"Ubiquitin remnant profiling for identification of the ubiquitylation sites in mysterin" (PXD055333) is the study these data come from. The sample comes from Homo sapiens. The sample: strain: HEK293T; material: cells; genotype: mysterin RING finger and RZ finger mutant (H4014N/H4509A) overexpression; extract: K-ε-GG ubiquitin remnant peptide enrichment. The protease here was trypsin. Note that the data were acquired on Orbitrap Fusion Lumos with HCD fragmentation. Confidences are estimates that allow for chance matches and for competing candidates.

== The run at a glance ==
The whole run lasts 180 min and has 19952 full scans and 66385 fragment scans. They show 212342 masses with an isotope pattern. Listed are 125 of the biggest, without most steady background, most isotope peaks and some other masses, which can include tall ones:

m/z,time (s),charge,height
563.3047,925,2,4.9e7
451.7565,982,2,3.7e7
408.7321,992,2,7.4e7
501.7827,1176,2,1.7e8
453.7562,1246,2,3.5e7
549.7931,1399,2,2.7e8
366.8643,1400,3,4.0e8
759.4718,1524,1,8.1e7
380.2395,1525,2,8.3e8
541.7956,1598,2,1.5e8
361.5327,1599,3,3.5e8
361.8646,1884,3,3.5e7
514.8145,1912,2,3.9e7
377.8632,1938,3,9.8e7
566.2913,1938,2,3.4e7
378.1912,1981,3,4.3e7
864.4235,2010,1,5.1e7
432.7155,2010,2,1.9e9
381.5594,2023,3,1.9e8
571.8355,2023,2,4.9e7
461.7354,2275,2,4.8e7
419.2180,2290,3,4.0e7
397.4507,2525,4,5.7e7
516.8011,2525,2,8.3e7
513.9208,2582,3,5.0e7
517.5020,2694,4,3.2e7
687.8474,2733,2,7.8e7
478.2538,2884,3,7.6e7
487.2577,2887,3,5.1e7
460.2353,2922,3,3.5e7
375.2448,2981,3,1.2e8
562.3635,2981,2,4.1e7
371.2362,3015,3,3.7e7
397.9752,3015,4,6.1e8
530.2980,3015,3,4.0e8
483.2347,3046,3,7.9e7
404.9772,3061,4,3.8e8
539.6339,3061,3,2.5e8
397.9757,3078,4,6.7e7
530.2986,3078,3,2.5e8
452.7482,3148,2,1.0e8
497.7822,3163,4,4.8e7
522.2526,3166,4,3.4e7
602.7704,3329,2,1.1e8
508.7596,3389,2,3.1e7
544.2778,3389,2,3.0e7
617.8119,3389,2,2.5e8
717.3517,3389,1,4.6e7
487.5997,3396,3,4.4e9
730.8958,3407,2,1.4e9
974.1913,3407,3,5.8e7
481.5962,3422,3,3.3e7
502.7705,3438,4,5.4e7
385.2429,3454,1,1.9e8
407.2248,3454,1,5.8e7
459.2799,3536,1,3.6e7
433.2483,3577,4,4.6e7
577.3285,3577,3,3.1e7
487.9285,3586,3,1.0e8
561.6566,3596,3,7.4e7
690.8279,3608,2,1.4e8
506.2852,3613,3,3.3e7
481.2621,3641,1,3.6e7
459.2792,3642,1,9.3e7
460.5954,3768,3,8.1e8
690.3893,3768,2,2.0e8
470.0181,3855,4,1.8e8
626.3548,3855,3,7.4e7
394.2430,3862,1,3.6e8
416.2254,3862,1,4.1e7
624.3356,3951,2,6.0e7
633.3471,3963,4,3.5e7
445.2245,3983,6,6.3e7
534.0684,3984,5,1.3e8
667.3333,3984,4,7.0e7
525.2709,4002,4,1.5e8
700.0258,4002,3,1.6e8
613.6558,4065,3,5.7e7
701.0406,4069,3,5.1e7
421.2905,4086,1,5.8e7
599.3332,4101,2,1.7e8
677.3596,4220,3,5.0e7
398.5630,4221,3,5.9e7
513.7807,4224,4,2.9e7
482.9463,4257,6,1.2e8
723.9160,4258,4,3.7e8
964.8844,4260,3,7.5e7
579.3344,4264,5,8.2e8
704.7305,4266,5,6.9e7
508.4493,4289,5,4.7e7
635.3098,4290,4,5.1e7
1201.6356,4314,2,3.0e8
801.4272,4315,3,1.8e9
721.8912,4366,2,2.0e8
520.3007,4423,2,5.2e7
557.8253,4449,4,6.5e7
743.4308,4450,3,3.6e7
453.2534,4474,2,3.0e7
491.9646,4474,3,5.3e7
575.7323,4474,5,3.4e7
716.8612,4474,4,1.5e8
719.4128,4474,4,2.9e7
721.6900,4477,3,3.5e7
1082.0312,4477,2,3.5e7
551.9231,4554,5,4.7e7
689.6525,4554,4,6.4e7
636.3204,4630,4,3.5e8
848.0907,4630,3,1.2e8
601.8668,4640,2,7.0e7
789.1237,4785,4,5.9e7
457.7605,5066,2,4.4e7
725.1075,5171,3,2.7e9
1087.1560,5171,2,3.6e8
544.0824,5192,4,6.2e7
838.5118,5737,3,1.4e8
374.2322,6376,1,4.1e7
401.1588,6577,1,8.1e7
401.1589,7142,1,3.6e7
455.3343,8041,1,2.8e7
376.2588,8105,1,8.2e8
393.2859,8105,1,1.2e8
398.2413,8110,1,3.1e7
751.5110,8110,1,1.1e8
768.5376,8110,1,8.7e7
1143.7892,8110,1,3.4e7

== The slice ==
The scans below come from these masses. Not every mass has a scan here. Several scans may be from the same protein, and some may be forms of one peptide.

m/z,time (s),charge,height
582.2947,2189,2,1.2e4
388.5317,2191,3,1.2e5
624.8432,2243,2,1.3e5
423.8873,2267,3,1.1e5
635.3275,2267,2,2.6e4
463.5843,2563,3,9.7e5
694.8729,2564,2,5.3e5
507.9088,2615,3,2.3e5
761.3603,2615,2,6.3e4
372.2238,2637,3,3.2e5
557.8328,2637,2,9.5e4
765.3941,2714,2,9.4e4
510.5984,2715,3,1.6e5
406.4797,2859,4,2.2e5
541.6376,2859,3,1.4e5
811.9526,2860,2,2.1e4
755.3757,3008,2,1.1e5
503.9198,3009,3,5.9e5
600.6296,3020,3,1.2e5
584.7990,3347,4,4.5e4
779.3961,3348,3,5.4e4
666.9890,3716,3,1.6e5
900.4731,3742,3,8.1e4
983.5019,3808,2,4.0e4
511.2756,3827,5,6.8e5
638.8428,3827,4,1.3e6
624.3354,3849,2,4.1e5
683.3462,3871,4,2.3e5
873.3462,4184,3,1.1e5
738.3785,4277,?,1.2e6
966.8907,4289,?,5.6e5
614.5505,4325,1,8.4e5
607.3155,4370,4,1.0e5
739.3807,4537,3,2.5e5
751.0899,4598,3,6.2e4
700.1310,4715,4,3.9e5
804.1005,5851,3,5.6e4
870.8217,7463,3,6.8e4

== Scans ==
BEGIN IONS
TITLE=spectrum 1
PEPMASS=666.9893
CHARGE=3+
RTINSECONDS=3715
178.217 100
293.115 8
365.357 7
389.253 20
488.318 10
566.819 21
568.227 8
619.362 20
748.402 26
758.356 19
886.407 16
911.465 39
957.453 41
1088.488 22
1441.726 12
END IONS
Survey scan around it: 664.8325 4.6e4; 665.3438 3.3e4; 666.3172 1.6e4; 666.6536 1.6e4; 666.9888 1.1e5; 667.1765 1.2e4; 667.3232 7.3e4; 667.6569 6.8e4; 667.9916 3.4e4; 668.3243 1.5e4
Marked peaks: 389.253 y2 +K(gg)K, 488.318 y3 +V, 619.362 y4 +M, 748.402 y5 +E, 911.465 y6 +Y, 758.356 b6, 886.407 b7 +Q, 957.453 b8 +A, 1088.488 b9 +M, 293.115 int YE
Top hit: KLEEEEQAMYEMVK(gg)K
Estimated probability: 0.95
From: LEM domain-containing protein 2 (LEMD2, Q8NC56)

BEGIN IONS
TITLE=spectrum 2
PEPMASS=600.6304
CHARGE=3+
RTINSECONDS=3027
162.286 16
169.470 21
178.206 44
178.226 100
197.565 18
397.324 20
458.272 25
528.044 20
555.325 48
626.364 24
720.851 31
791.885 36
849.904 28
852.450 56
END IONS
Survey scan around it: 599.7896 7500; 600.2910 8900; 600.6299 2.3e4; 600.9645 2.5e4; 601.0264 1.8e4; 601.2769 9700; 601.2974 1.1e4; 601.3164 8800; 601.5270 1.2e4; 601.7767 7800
Marked peaks: 458.272 y4, 555.325 y5 +P, 626.364 y6 +A, 852.450 y8 +PE
Top hit: VEC(cam)GPK(gg)YPEAPPSVR
Estimated probability: 0.90
From: Ubiquitin-conjugating enzyme E2 variant 2 (UBE2V2, Q15819)

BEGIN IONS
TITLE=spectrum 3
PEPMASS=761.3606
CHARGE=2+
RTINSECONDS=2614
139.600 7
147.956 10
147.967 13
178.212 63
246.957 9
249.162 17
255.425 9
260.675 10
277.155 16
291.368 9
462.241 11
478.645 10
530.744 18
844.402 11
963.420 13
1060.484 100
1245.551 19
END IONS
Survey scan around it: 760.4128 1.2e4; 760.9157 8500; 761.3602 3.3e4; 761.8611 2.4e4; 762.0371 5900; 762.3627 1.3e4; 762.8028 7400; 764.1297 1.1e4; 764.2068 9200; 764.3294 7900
Marked peaks: 963.420 y7, 1060.484 y8 +P, 530.744 y8^2, 1245.551 y10 +GQ, 277.155 b2 +YL, 462.241 b4 +GQ, 249.162 a2
Top hit: YLGQPEMGDK(gg)NR
Estimated probability: 0.90
From: Mediator of RNA polymerase II transcription subunit 18 (MED18, Q9BUE0)

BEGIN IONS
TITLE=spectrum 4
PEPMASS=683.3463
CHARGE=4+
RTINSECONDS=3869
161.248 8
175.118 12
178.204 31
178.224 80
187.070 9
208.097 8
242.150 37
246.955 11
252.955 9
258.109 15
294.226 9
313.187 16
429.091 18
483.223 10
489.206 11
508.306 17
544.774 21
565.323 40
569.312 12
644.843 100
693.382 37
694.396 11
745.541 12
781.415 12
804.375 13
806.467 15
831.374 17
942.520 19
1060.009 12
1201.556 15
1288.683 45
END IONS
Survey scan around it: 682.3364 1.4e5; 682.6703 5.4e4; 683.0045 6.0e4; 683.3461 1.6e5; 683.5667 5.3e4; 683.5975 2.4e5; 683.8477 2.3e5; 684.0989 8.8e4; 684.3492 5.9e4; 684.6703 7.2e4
Marked peaks: 175.118 y1 +R, 508.306 y4 +PVH, 565.323 y5 +G, 693.382 y6 +Q, 806.467 y7 +L, 1288.683 y12, 644.843 y12^2, 1060.009 y19^2, 242.150 b2 +IQ, 313.187 b3 +A, 258.109 int AGE, 483.223 int PEGAQ
Top hit: IQAGEIGEMK(gg)DGVPEGAQLQGPVHR
Estimated probability: 0.90
From: Y-box-binding protein 3 (YBX3, P16989)

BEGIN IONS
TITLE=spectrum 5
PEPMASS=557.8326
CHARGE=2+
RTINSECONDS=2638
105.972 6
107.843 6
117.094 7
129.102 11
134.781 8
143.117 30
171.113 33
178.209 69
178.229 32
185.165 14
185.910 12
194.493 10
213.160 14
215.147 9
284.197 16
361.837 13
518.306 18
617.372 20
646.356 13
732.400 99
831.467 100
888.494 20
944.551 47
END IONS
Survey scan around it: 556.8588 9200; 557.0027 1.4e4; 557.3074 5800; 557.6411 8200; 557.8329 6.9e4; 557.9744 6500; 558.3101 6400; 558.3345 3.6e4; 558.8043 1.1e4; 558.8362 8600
Marked peaks: 518.306 y3 +K(gg)TR, 617.372 y4 +V, 732.400 y5 +D, 831.467 y6 +V, 944.551 y7 +I, 171.113 b2 +AV, 284.197 b3 +I, 143.117 a2, 185.165 int VI-CO, 213.160 int VI
Top hit: AVIVDVK(gg)TR
Estimated probability: 0.99
From: Zinc finger ZZ-type and EF-hand domain-containing protein 1 (ZZEF1, O43149)

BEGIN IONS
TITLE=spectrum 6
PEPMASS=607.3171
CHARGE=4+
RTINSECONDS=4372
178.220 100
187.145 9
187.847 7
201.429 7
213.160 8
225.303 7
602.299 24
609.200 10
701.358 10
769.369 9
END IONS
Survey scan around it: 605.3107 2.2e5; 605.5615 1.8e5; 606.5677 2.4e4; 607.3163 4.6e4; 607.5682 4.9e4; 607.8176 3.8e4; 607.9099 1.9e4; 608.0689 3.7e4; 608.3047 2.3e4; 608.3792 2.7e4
Marked peaks: 602.299 y5, 701.358 y6 +V, 213.160 b2 +VL
Top hit: VLSAK(gg)HNLFAAGDSSIVPDGWK
Estimated probability: 0.60
From: Zinc finger ZZ-type and EF-hand domain-containing protein 1 (ZZEF1, O43149), if the peptide is right

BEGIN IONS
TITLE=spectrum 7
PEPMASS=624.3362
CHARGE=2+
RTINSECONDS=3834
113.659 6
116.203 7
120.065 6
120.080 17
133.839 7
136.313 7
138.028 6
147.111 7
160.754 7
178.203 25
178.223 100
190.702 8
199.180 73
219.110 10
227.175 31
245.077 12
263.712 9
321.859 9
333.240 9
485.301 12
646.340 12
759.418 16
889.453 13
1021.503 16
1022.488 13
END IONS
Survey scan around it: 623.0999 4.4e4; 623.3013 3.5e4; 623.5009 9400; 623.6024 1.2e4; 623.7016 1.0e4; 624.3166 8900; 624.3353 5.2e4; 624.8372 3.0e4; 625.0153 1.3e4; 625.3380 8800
Marked peaks: none
Top hit: no peptide assigned

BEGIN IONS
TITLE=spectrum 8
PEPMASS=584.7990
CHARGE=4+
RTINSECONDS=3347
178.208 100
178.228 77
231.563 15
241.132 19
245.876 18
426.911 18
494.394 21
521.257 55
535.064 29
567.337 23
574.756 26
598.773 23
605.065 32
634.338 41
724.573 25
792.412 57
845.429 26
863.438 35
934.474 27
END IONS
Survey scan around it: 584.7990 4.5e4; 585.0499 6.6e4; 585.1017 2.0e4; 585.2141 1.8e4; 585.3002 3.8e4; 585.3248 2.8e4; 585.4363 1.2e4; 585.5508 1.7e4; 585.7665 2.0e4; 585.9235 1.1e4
Marked peaks: 521.257 y5, 634.338 y6 +L, 792.412 y8 +GT, 863.438 y9 +A, 934.474 y10 +A, 845.429 y9-H2O
Top hit: QKDTEPTNFK(gg)VAAGTLDASTK
Estimated probability: 0.45
Alternatives: QK(gg)DTEPTNFKVAAGTLDASTK (prob. 0.40)
Positional isomers that this scan does not fully resolve.
From: Condensin complex subunit 2 (NCAPH, Q15003)

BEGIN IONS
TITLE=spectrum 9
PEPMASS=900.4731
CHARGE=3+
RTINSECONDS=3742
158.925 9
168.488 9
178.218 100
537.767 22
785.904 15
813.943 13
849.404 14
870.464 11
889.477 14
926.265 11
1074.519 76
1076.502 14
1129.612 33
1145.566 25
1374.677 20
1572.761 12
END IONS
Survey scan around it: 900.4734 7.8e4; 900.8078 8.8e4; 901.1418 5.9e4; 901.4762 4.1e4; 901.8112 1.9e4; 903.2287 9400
Marked peaks: 849.404 y8, 1074.519 y10 +PQ, 537.767 y10^2, 1145.566 y11 +A, 1374.677 y13 +TQ, 785.904 y15^2 +PV, 1129.612 b10, 870.464 b8-H2O
Top hit: LK(gg)TVTSGSIQPVTQAPQAGQMVDTK
Estimated probability: 0.60
From: Rab11 family-interacting protein 5 (RAB11FIP5, Q9BXF6), if the peptide is right

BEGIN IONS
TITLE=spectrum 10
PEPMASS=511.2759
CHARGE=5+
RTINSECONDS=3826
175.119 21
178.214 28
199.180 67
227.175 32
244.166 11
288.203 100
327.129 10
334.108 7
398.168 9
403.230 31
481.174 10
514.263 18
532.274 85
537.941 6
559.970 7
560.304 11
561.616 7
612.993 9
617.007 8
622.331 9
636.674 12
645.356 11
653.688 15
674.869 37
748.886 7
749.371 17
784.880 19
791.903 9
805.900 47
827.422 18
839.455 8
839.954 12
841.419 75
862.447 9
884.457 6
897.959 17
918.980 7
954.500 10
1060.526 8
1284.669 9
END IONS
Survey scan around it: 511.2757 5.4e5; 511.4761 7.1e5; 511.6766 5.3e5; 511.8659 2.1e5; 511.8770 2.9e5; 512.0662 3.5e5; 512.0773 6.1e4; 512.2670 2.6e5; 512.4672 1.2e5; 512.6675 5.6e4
Marked peaks: 175.119 y1 +R, 288.203 y2 +L, 403.230 y3 +D, 532.274 y4 +E, 645.356 y5 +L, 227.175 b2 +II, 918.980 b15^2, 612.993 b15^3, 954.500 b16^2 +A, 636.674 b16^3, 514.263 y4-H2O, 199.180 a2, 327.129 int PDN, 398.168 int PDNA, 622.331 int IK(gg)EH
Top hit: IIIK(gg)EHPVIESHPDNALEDLR
Estimated probability: 0.90
From: NEDD8-activating enzyme E1 regulatory subunit (NAE1, Q13564)

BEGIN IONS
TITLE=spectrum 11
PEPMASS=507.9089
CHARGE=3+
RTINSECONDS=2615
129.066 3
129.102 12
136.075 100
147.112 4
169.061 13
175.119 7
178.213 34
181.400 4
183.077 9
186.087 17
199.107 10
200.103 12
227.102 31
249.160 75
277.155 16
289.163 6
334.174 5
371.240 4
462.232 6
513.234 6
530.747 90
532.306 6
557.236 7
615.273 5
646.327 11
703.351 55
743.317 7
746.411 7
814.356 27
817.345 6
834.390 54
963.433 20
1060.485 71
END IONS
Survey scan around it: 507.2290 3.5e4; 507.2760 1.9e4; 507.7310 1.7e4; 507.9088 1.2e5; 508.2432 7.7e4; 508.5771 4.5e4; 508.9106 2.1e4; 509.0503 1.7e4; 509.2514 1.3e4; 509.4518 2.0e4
Same neutral mass as scan 3, at another charge and at about the same time. The peaks in common include that scan's b2, b4, y7, y8 and y8^2.
Marked peaks: 175.119 y1 +R, 289.163 y2 +N, 646.327 y4 +DK(gg), 703.351 y5 +G, 834.390 y6 +M, 963.433 y7 +E, 1060.485 y8 +P, 530.747 y8^2, 277.155 b2 +YL, 334.174 b3 +G, 462.232 b4 +Q, 249.160 a2, 186.087 int GQ, 199.107 int PE-CO, 227.102 int PE, 136.075 imm. Y
Top hit: YLGQPEMGDK(gg)NR
Estimated probability: 0.99
From: Mediator of RNA polymerase II transcription subunit 18 (MED18, Q9BUE0)

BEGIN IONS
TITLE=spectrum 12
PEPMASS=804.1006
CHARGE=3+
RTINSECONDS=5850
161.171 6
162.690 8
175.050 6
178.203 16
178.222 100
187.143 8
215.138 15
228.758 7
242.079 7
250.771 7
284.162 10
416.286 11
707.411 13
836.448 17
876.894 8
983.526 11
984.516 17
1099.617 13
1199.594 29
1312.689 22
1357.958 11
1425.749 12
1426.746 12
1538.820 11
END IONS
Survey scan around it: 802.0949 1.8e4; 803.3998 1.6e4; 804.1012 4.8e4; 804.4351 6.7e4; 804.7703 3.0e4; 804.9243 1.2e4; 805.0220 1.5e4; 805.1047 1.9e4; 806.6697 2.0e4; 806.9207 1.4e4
Marked peaks: 416.286 y4, 707.411 y6 +YQ, 836.448 y7 +E, 983.526 y8 +F, 1199.594 y10 +DT, 1312.689 y11 +L, 1425.749 y12 +L, 1538.820 y13 +L, 215.138 b2 +LT, 284.162 b3-H2O, 187.143 a2, 1426.746 y12 13C
Top hit: LTSEGAAK(gg)LLLDTFEYQGLVK
Estimated probability: 0.90
From: Centromere protein V (CENPV, Q7Z7K6)

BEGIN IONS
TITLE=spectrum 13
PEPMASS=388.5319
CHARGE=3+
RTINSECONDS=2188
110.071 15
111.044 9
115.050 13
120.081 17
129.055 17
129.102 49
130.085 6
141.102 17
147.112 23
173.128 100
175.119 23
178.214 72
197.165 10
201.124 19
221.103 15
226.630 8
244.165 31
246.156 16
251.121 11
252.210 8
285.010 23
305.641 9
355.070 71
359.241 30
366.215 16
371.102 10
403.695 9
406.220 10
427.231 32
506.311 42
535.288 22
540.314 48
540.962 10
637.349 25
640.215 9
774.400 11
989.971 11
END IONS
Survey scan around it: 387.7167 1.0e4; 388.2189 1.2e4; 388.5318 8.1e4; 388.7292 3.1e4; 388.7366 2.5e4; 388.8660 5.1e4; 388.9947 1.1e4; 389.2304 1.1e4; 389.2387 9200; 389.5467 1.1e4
Marked peaks: 175.119 y1 +R, 246.156 y2 +A, 359.241 y3 +I, 506.311 y4 +F, 637.349 y5 +M, 774.400 y6 +H, 110.071 imm. H, 120.081 imm. F
Top hit: K(gg)M(ox)HMFIAR
Estimated probability: 0.95
From: Zinc finger ZZ-type and EF-hand domain-containing protein 1 (ZZEF1, O43149)

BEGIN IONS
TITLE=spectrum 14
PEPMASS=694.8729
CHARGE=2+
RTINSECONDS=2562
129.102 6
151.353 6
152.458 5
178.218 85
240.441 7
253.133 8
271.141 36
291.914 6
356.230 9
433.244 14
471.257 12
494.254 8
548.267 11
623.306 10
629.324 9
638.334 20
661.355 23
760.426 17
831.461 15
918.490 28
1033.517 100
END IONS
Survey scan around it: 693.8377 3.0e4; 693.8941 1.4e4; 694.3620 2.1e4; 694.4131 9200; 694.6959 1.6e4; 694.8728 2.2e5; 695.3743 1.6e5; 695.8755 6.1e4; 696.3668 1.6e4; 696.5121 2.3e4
Marked peaks: 433.244 y4, 548.267 y5 +D, 661.355 y6 +L, 760.426 y7 +V, 831.461 y8 +A, 918.490 y9 +S, 1033.517 y10 +D, 638.334 y11^2 +K(gg), 356.230 b2 +LK(gg), 471.257 b3 +D, 629.324 b5 +SA, 129.102 y1-H2O
Top hit: LK(gg)DSAVLDQSAK
Estimated probability: 0.99
From: Rab11 family-interacting protein 5 (RAB11FIP5, Q9BXF6)

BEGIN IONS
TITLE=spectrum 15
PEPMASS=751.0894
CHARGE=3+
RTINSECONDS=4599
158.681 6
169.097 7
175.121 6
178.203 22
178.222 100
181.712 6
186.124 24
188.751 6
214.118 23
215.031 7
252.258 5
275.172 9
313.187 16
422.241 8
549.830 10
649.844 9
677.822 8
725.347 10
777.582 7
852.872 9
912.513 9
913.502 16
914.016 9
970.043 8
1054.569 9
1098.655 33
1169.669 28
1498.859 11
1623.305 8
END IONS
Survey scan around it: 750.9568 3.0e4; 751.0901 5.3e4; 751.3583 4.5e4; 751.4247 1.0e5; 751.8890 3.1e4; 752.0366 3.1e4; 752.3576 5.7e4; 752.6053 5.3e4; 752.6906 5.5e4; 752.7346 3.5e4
Marked peaks: 1098.655 y9, 549.830 y9^2, 1498.859 y13, 913.502 y16^2 +PTE, 970.043 y17^2 +L, 214.118 b2 +NV, 313.187 b3 +V, 186.124 a2
Top hit: NVVLPTETEVAPAK(gg)DVTLLK
Estimated probability: 0.75
Alternatives: NVVLPTETEVAPAKDVTLLK(gg) (prob. 0.15)
Positional isomers that this scan does not fully resolve.
From: Microtubule-associated protein 4 (MAP4, P27816)

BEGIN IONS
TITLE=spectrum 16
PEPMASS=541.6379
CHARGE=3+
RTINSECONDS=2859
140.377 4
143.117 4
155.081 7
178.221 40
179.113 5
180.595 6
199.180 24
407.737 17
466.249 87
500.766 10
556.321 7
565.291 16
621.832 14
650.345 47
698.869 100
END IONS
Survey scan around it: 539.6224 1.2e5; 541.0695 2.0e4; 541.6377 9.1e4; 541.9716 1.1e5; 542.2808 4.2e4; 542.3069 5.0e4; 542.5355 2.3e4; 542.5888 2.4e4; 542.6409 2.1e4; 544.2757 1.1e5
Marked peaks: 407.737 y6^2, 500.766 y8^2 +AD, 565.291 y9^2 +E, 621.832 y10^2 +L, 650.345 y11^2 +G, 698.869 y12^2 +P, 466.249 y12^3, 199.180 a2, 155.081 int PG
Top hit: LLPGLEADSK(gg)PGRR
Estimated probability: 0.90
From: Dynein axonemal assembly factor 5 (DNAAF5, Q86Y56)

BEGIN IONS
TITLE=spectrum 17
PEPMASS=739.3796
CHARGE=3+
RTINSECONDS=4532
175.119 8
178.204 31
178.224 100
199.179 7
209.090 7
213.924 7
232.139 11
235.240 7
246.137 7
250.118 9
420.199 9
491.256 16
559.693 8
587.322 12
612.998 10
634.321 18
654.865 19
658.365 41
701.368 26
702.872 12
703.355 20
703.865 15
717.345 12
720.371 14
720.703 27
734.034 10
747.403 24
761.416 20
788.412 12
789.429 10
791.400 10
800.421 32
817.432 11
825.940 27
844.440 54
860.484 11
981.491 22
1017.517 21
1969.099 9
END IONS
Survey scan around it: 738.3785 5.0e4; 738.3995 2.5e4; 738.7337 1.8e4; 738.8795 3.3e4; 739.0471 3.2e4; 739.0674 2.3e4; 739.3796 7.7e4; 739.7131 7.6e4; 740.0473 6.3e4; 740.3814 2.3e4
Marked peaks: 175.119 y1 +R, 587.322 y5, 658.365 y6 +A, 844.440 y7 +W, 981.491 y8 +H, 491.256 y8^2, 654.865 y11^2 +TLL, 761.416 y13^2 +NV, 825.940 y14^2 +E, 209.090 b2 +(pyro)-QP, 817.432 y14-NH3^2
Top hit: (pyro)-QPDK(gg)ENVTLLHWAAINNR
Estimated probability: 0.99
From: Palmitoyltransferase ZDHHC17 (ZDHHC17, Q8IUH5)

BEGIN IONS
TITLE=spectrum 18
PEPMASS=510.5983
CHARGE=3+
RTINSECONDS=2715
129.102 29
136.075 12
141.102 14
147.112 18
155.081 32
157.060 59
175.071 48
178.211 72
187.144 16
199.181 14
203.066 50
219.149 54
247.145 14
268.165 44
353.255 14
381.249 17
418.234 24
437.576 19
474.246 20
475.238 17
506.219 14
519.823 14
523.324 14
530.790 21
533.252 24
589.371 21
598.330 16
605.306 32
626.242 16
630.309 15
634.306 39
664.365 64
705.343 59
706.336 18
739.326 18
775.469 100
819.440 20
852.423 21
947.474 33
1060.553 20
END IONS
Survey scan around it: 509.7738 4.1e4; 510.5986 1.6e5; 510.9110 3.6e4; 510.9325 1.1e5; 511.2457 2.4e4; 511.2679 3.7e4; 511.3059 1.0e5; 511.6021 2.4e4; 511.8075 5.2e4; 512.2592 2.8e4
Marked peaks: 147.112 y1 +K, 533.252 y4 +EEQ, 634.306 y5 +T, 705.343 y6 +A, 947.474 y7 +K(gg), 474.246 y7^2, 1060.553 y8 +I, 530.790 y8^2, 664.365 y11^2 +PGI, 203.066 b2 +SD, 129.102 y1-H2O, 175.071 a2, 268.165 int PGI, 381.249 int PGII
Top hit: SDPGIIK(gg)ATEEQK
Estimated probability: 0.99
From: Palmitoyltransferase ZDHHC17 (ZDHHC17, Q8IUH5)

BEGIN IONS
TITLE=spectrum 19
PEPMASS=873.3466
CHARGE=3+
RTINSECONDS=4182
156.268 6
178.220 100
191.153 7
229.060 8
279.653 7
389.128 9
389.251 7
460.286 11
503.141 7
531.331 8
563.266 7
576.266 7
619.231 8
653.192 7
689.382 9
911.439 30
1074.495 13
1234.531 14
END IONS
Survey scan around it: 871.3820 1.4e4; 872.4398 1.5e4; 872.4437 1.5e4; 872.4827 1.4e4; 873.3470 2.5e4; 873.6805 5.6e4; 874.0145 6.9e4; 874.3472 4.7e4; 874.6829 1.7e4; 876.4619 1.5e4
Marked peaks: 389.251 y2 +K(gg)K, 460.286 y3 +A, 531.331 y4 +A, 911.439 y7 +GC(cam)Y, 1074.495 y8 +Y, 1234.531 y9 +C(cam), 619.231 b5, 229.060 b2-NH3, 503.141 b4-NH3
Top hit: MNC(cam)NVC(cam)DDFDLC(cam)YGC(cam)YAAK(gg)K
Estimated probability: 0.90
From: Zinc finger ZZ-type and EF-hand domain-containing protein 1 (ZZEF1, O43149)

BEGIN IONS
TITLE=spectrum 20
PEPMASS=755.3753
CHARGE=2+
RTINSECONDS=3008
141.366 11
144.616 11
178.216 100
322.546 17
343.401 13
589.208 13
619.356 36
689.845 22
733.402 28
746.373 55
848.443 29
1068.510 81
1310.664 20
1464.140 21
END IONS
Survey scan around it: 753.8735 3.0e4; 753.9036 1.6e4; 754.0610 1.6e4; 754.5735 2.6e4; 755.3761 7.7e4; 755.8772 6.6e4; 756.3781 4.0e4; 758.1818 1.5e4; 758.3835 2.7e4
Marked peaks: 619.356 y5, 733.402 y6 +N, 848.443 y7 +D, 1068.510 y9 +GY, 1310.664 y10 +K(gg), 746.373 p-H2O^2
Top hit: QAK(gg)GYDNPSFLR
Estimated probability: 0.90
From: Palmitoyltransferase ZDHHC17 (ZDHHC17, Q8IUH5)

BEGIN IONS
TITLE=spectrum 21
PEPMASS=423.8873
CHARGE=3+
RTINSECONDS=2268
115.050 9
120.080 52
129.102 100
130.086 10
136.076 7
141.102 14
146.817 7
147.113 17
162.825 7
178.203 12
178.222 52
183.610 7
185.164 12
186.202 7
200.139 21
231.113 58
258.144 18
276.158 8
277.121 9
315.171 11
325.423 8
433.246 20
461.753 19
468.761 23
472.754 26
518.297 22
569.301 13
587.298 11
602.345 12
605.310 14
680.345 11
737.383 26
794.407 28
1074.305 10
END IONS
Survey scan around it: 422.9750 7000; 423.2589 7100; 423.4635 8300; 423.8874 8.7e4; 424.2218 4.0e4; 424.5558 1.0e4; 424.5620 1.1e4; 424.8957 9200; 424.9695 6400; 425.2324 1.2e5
Marked peaks: 147.113 y1 +K, 276.158 y2 +E, 518.297 y3 +K(gg), 794.407 y5 +FE, 461.753 y6^2 +K, 277.121 b2 +EF, 129.102 y1-H2O, 130.086 y1-NH3, 258.144 y2-H2O, 315.171 y4-H2O^2, 605.310 b5-H2O, 120.080 imm. F
Top hit: EFAKFEK(gg)EK
Estimated probability: 0.98
From: Integrin beta-1 (ITGB1, P05556)

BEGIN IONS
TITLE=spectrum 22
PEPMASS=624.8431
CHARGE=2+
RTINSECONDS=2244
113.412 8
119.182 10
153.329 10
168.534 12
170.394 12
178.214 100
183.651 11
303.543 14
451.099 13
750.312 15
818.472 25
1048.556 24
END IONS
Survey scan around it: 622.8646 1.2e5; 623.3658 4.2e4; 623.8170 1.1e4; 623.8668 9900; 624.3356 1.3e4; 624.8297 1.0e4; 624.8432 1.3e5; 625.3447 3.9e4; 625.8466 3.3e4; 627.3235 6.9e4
Marked peaks: 818.472 y6, 1048.556 y8 +TE
Top hit: LSTENK(gg)ITTK
Estimated probability: 0.50
Alternatives: LSTENKITTK(gg) (prob. 0.10)
Positional isomers that this scan does not fully resolve.
From: Condensin complex subunit 2 (NCAPH, Q15003), if the peptide is right

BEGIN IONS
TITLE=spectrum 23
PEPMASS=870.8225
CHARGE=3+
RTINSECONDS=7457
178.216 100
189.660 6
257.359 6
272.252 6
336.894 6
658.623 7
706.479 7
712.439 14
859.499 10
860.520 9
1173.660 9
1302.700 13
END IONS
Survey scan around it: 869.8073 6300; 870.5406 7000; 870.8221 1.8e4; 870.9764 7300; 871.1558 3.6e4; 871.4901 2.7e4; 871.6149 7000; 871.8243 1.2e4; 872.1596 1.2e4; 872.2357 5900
Marked peaks: 712.439 y6, 859.499 y7 +F, 1173.660 y11, 1302.700 y12 +E
Top hit: AIQDAILEVLK(gg)EGSGLFPDLLVR
Estimated probability: 0.60
From: Dynein axonemal assembly factor 5 (DNAAF5, Q86Y56), if the peptide is right

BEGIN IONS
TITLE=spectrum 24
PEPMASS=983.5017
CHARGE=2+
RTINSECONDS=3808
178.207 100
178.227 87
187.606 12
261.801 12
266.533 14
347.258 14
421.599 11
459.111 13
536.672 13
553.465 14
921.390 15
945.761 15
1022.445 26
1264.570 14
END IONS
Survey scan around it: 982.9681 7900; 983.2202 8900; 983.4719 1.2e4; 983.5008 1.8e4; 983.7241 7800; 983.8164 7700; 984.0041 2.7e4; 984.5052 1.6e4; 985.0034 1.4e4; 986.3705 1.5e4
Marked peaks: 921.390 y9, 1022.445 y10 +T, 1264.570 y11 +K(gg)
Top hit: IINTFLK(gg)TSGGMTDPEK
Estimated probability: 0.60
From: Dynein axonemal assembly factor 5 (DNAAF5, Q86Y56), if the peptide is right

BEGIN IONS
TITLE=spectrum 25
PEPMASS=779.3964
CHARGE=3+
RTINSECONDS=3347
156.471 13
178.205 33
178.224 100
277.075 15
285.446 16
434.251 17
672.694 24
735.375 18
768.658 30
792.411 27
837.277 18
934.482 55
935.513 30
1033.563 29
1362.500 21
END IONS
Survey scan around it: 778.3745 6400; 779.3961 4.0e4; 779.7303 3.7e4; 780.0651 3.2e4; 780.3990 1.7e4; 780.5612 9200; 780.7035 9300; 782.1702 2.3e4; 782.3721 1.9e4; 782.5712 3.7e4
Marked peaks: 735.375 y7, 792.411 y8 +G, 934.482 y10 +AA, 1033.563 y11 +V
Top hit: QKDTEPTNFK(gg)VAAGTLDASTK
Estimated probability: 0.45
Alternatives: QK(gg)DTEPTNFKVAAGTLDASTK (prob. 0.15)
Positional isomers that this scan does not fully resolve.
From: Condensin complex subunit 2 (NCAPH, Q15003), if the peptide is right

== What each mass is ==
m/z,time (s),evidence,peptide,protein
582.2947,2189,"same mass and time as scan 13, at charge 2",K(gg)M(ox)HMFIAR,ZZEF1
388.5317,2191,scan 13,K(gg)M(ox)HMFIAR,ZZEF1
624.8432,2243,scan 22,LSTENK(gg)ITTK (uncertain),"NCAPH, if the peptide is right"
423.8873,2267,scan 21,EFAKFEK(gg)EK,ITGB1
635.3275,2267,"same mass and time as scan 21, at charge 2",EFAKFEK(gg)EK,ITGB1
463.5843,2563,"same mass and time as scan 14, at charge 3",LK(gg)DSAVLDQSAK,RAB11FIP5
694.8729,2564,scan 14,LK(gg)DSAVLDQSAK,RAB11FIP5
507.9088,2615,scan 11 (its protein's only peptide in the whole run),YLGQPEMGDK(gg)NR,MED18 (rests on one peptide)
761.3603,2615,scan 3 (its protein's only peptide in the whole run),YLGQPEMGDK(gg)NR,MED18 (rests on one peptide)
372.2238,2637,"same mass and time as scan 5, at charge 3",AVIVDVK(gg)TR,ZZEF1
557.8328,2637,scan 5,AVIVDVK(gg)TR,ZZEF1
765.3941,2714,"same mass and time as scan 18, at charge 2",SDPGIIK(gg)ATEEQK,ZDHHC17
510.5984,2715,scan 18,SDPGIIK(gg)ATEEQK,ZDHHC17
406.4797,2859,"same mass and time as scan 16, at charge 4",LLPGLEADSK(gg)PGRR,DNAAF5
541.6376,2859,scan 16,LLPGLEADSK(gg)PGRR,DNAAF5
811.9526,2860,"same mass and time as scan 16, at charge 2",LLPGLEADSK(gg)PGRR,DNAAF5
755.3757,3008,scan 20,QAK(gg)GYDNPSFLR,ZDHHC17
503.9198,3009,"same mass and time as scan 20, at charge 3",QAK(gg)GYDNPSFLR,ZDHHC17
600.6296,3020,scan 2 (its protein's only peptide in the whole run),VEC(cam)GPK(gg)YPEAPPSVR,UBE2V2 (rests on one peptide)
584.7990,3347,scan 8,QKDTEPTNFK(gg)VAAGTLDASTK (site uncertain),NCAPH
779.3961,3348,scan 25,QKDTEPTNFK(gg)VAAGTLDASTK (only a guess),"NCAPH, if the peptide is right"
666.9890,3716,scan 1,KLEEEEQAMYEMVK(gg)K,LEMD2
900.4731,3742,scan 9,LK(gg)TVTSGSIQPVTQAPQAGQMVDTK (uncertain),"RAB11FIP5, if the peptide is right"
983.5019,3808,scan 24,IINTFLK(gg)TSGGMTDPEK (uncertain),"DNAAF5, if the peptide is right"
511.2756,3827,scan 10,IIIK(gg)EHPVIESHPDNALEDLR,NAE1
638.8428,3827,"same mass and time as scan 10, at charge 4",IIIK(gg)EHPVIESHPDNALEDLR,NAE1
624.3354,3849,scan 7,unknown,-
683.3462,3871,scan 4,IQAGEIGEMK(gg)DGVPEGAQLQGPVHR,YBX3
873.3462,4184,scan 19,MNC(cam)NVC(cam)DDFDLC(cam)YGC(cam)YAAK(gg)K,ZZEF1
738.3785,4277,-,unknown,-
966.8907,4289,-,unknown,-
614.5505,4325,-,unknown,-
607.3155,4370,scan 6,VLSAK(gg)HNLFAAGDSSIVPDGWK (uncertain),"ZZEF1, if the peptide is right"
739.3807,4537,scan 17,(pyro)-QPDK(gg)ENVTLLHWAAINNR,ZDHHC17
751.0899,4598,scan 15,NVVLPTETEVAPAK(gg)DVTLLK (site uncertain),MAP4
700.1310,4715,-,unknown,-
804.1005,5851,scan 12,LTSEGAAK(gg)LLLDTFEYQGLVK,CENPV
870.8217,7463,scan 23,AIQDAILEVLK(gg)EGSGLFPDLLVR (uncertain),"DNAAF5, if the peptide is right"

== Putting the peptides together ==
- Scans 5, 13 and 19: 3 peptides of Zinc finger ZZ-type and EF-hand domain-containing protein 1 (ZZEF1, O43149). These scans cover residues 1765-1772, 1844-1863 and 2285-2293 of its 2961 residues. Scan 6 may belong here too.
- Scans 17, 18 and 20: 3 peptides of Palmitoyltransferase ZDHHC17 (ZDHHC17, Q8IUH5). These scans cover residues 85-102, 282-293 and 408-420 of its 632 residues.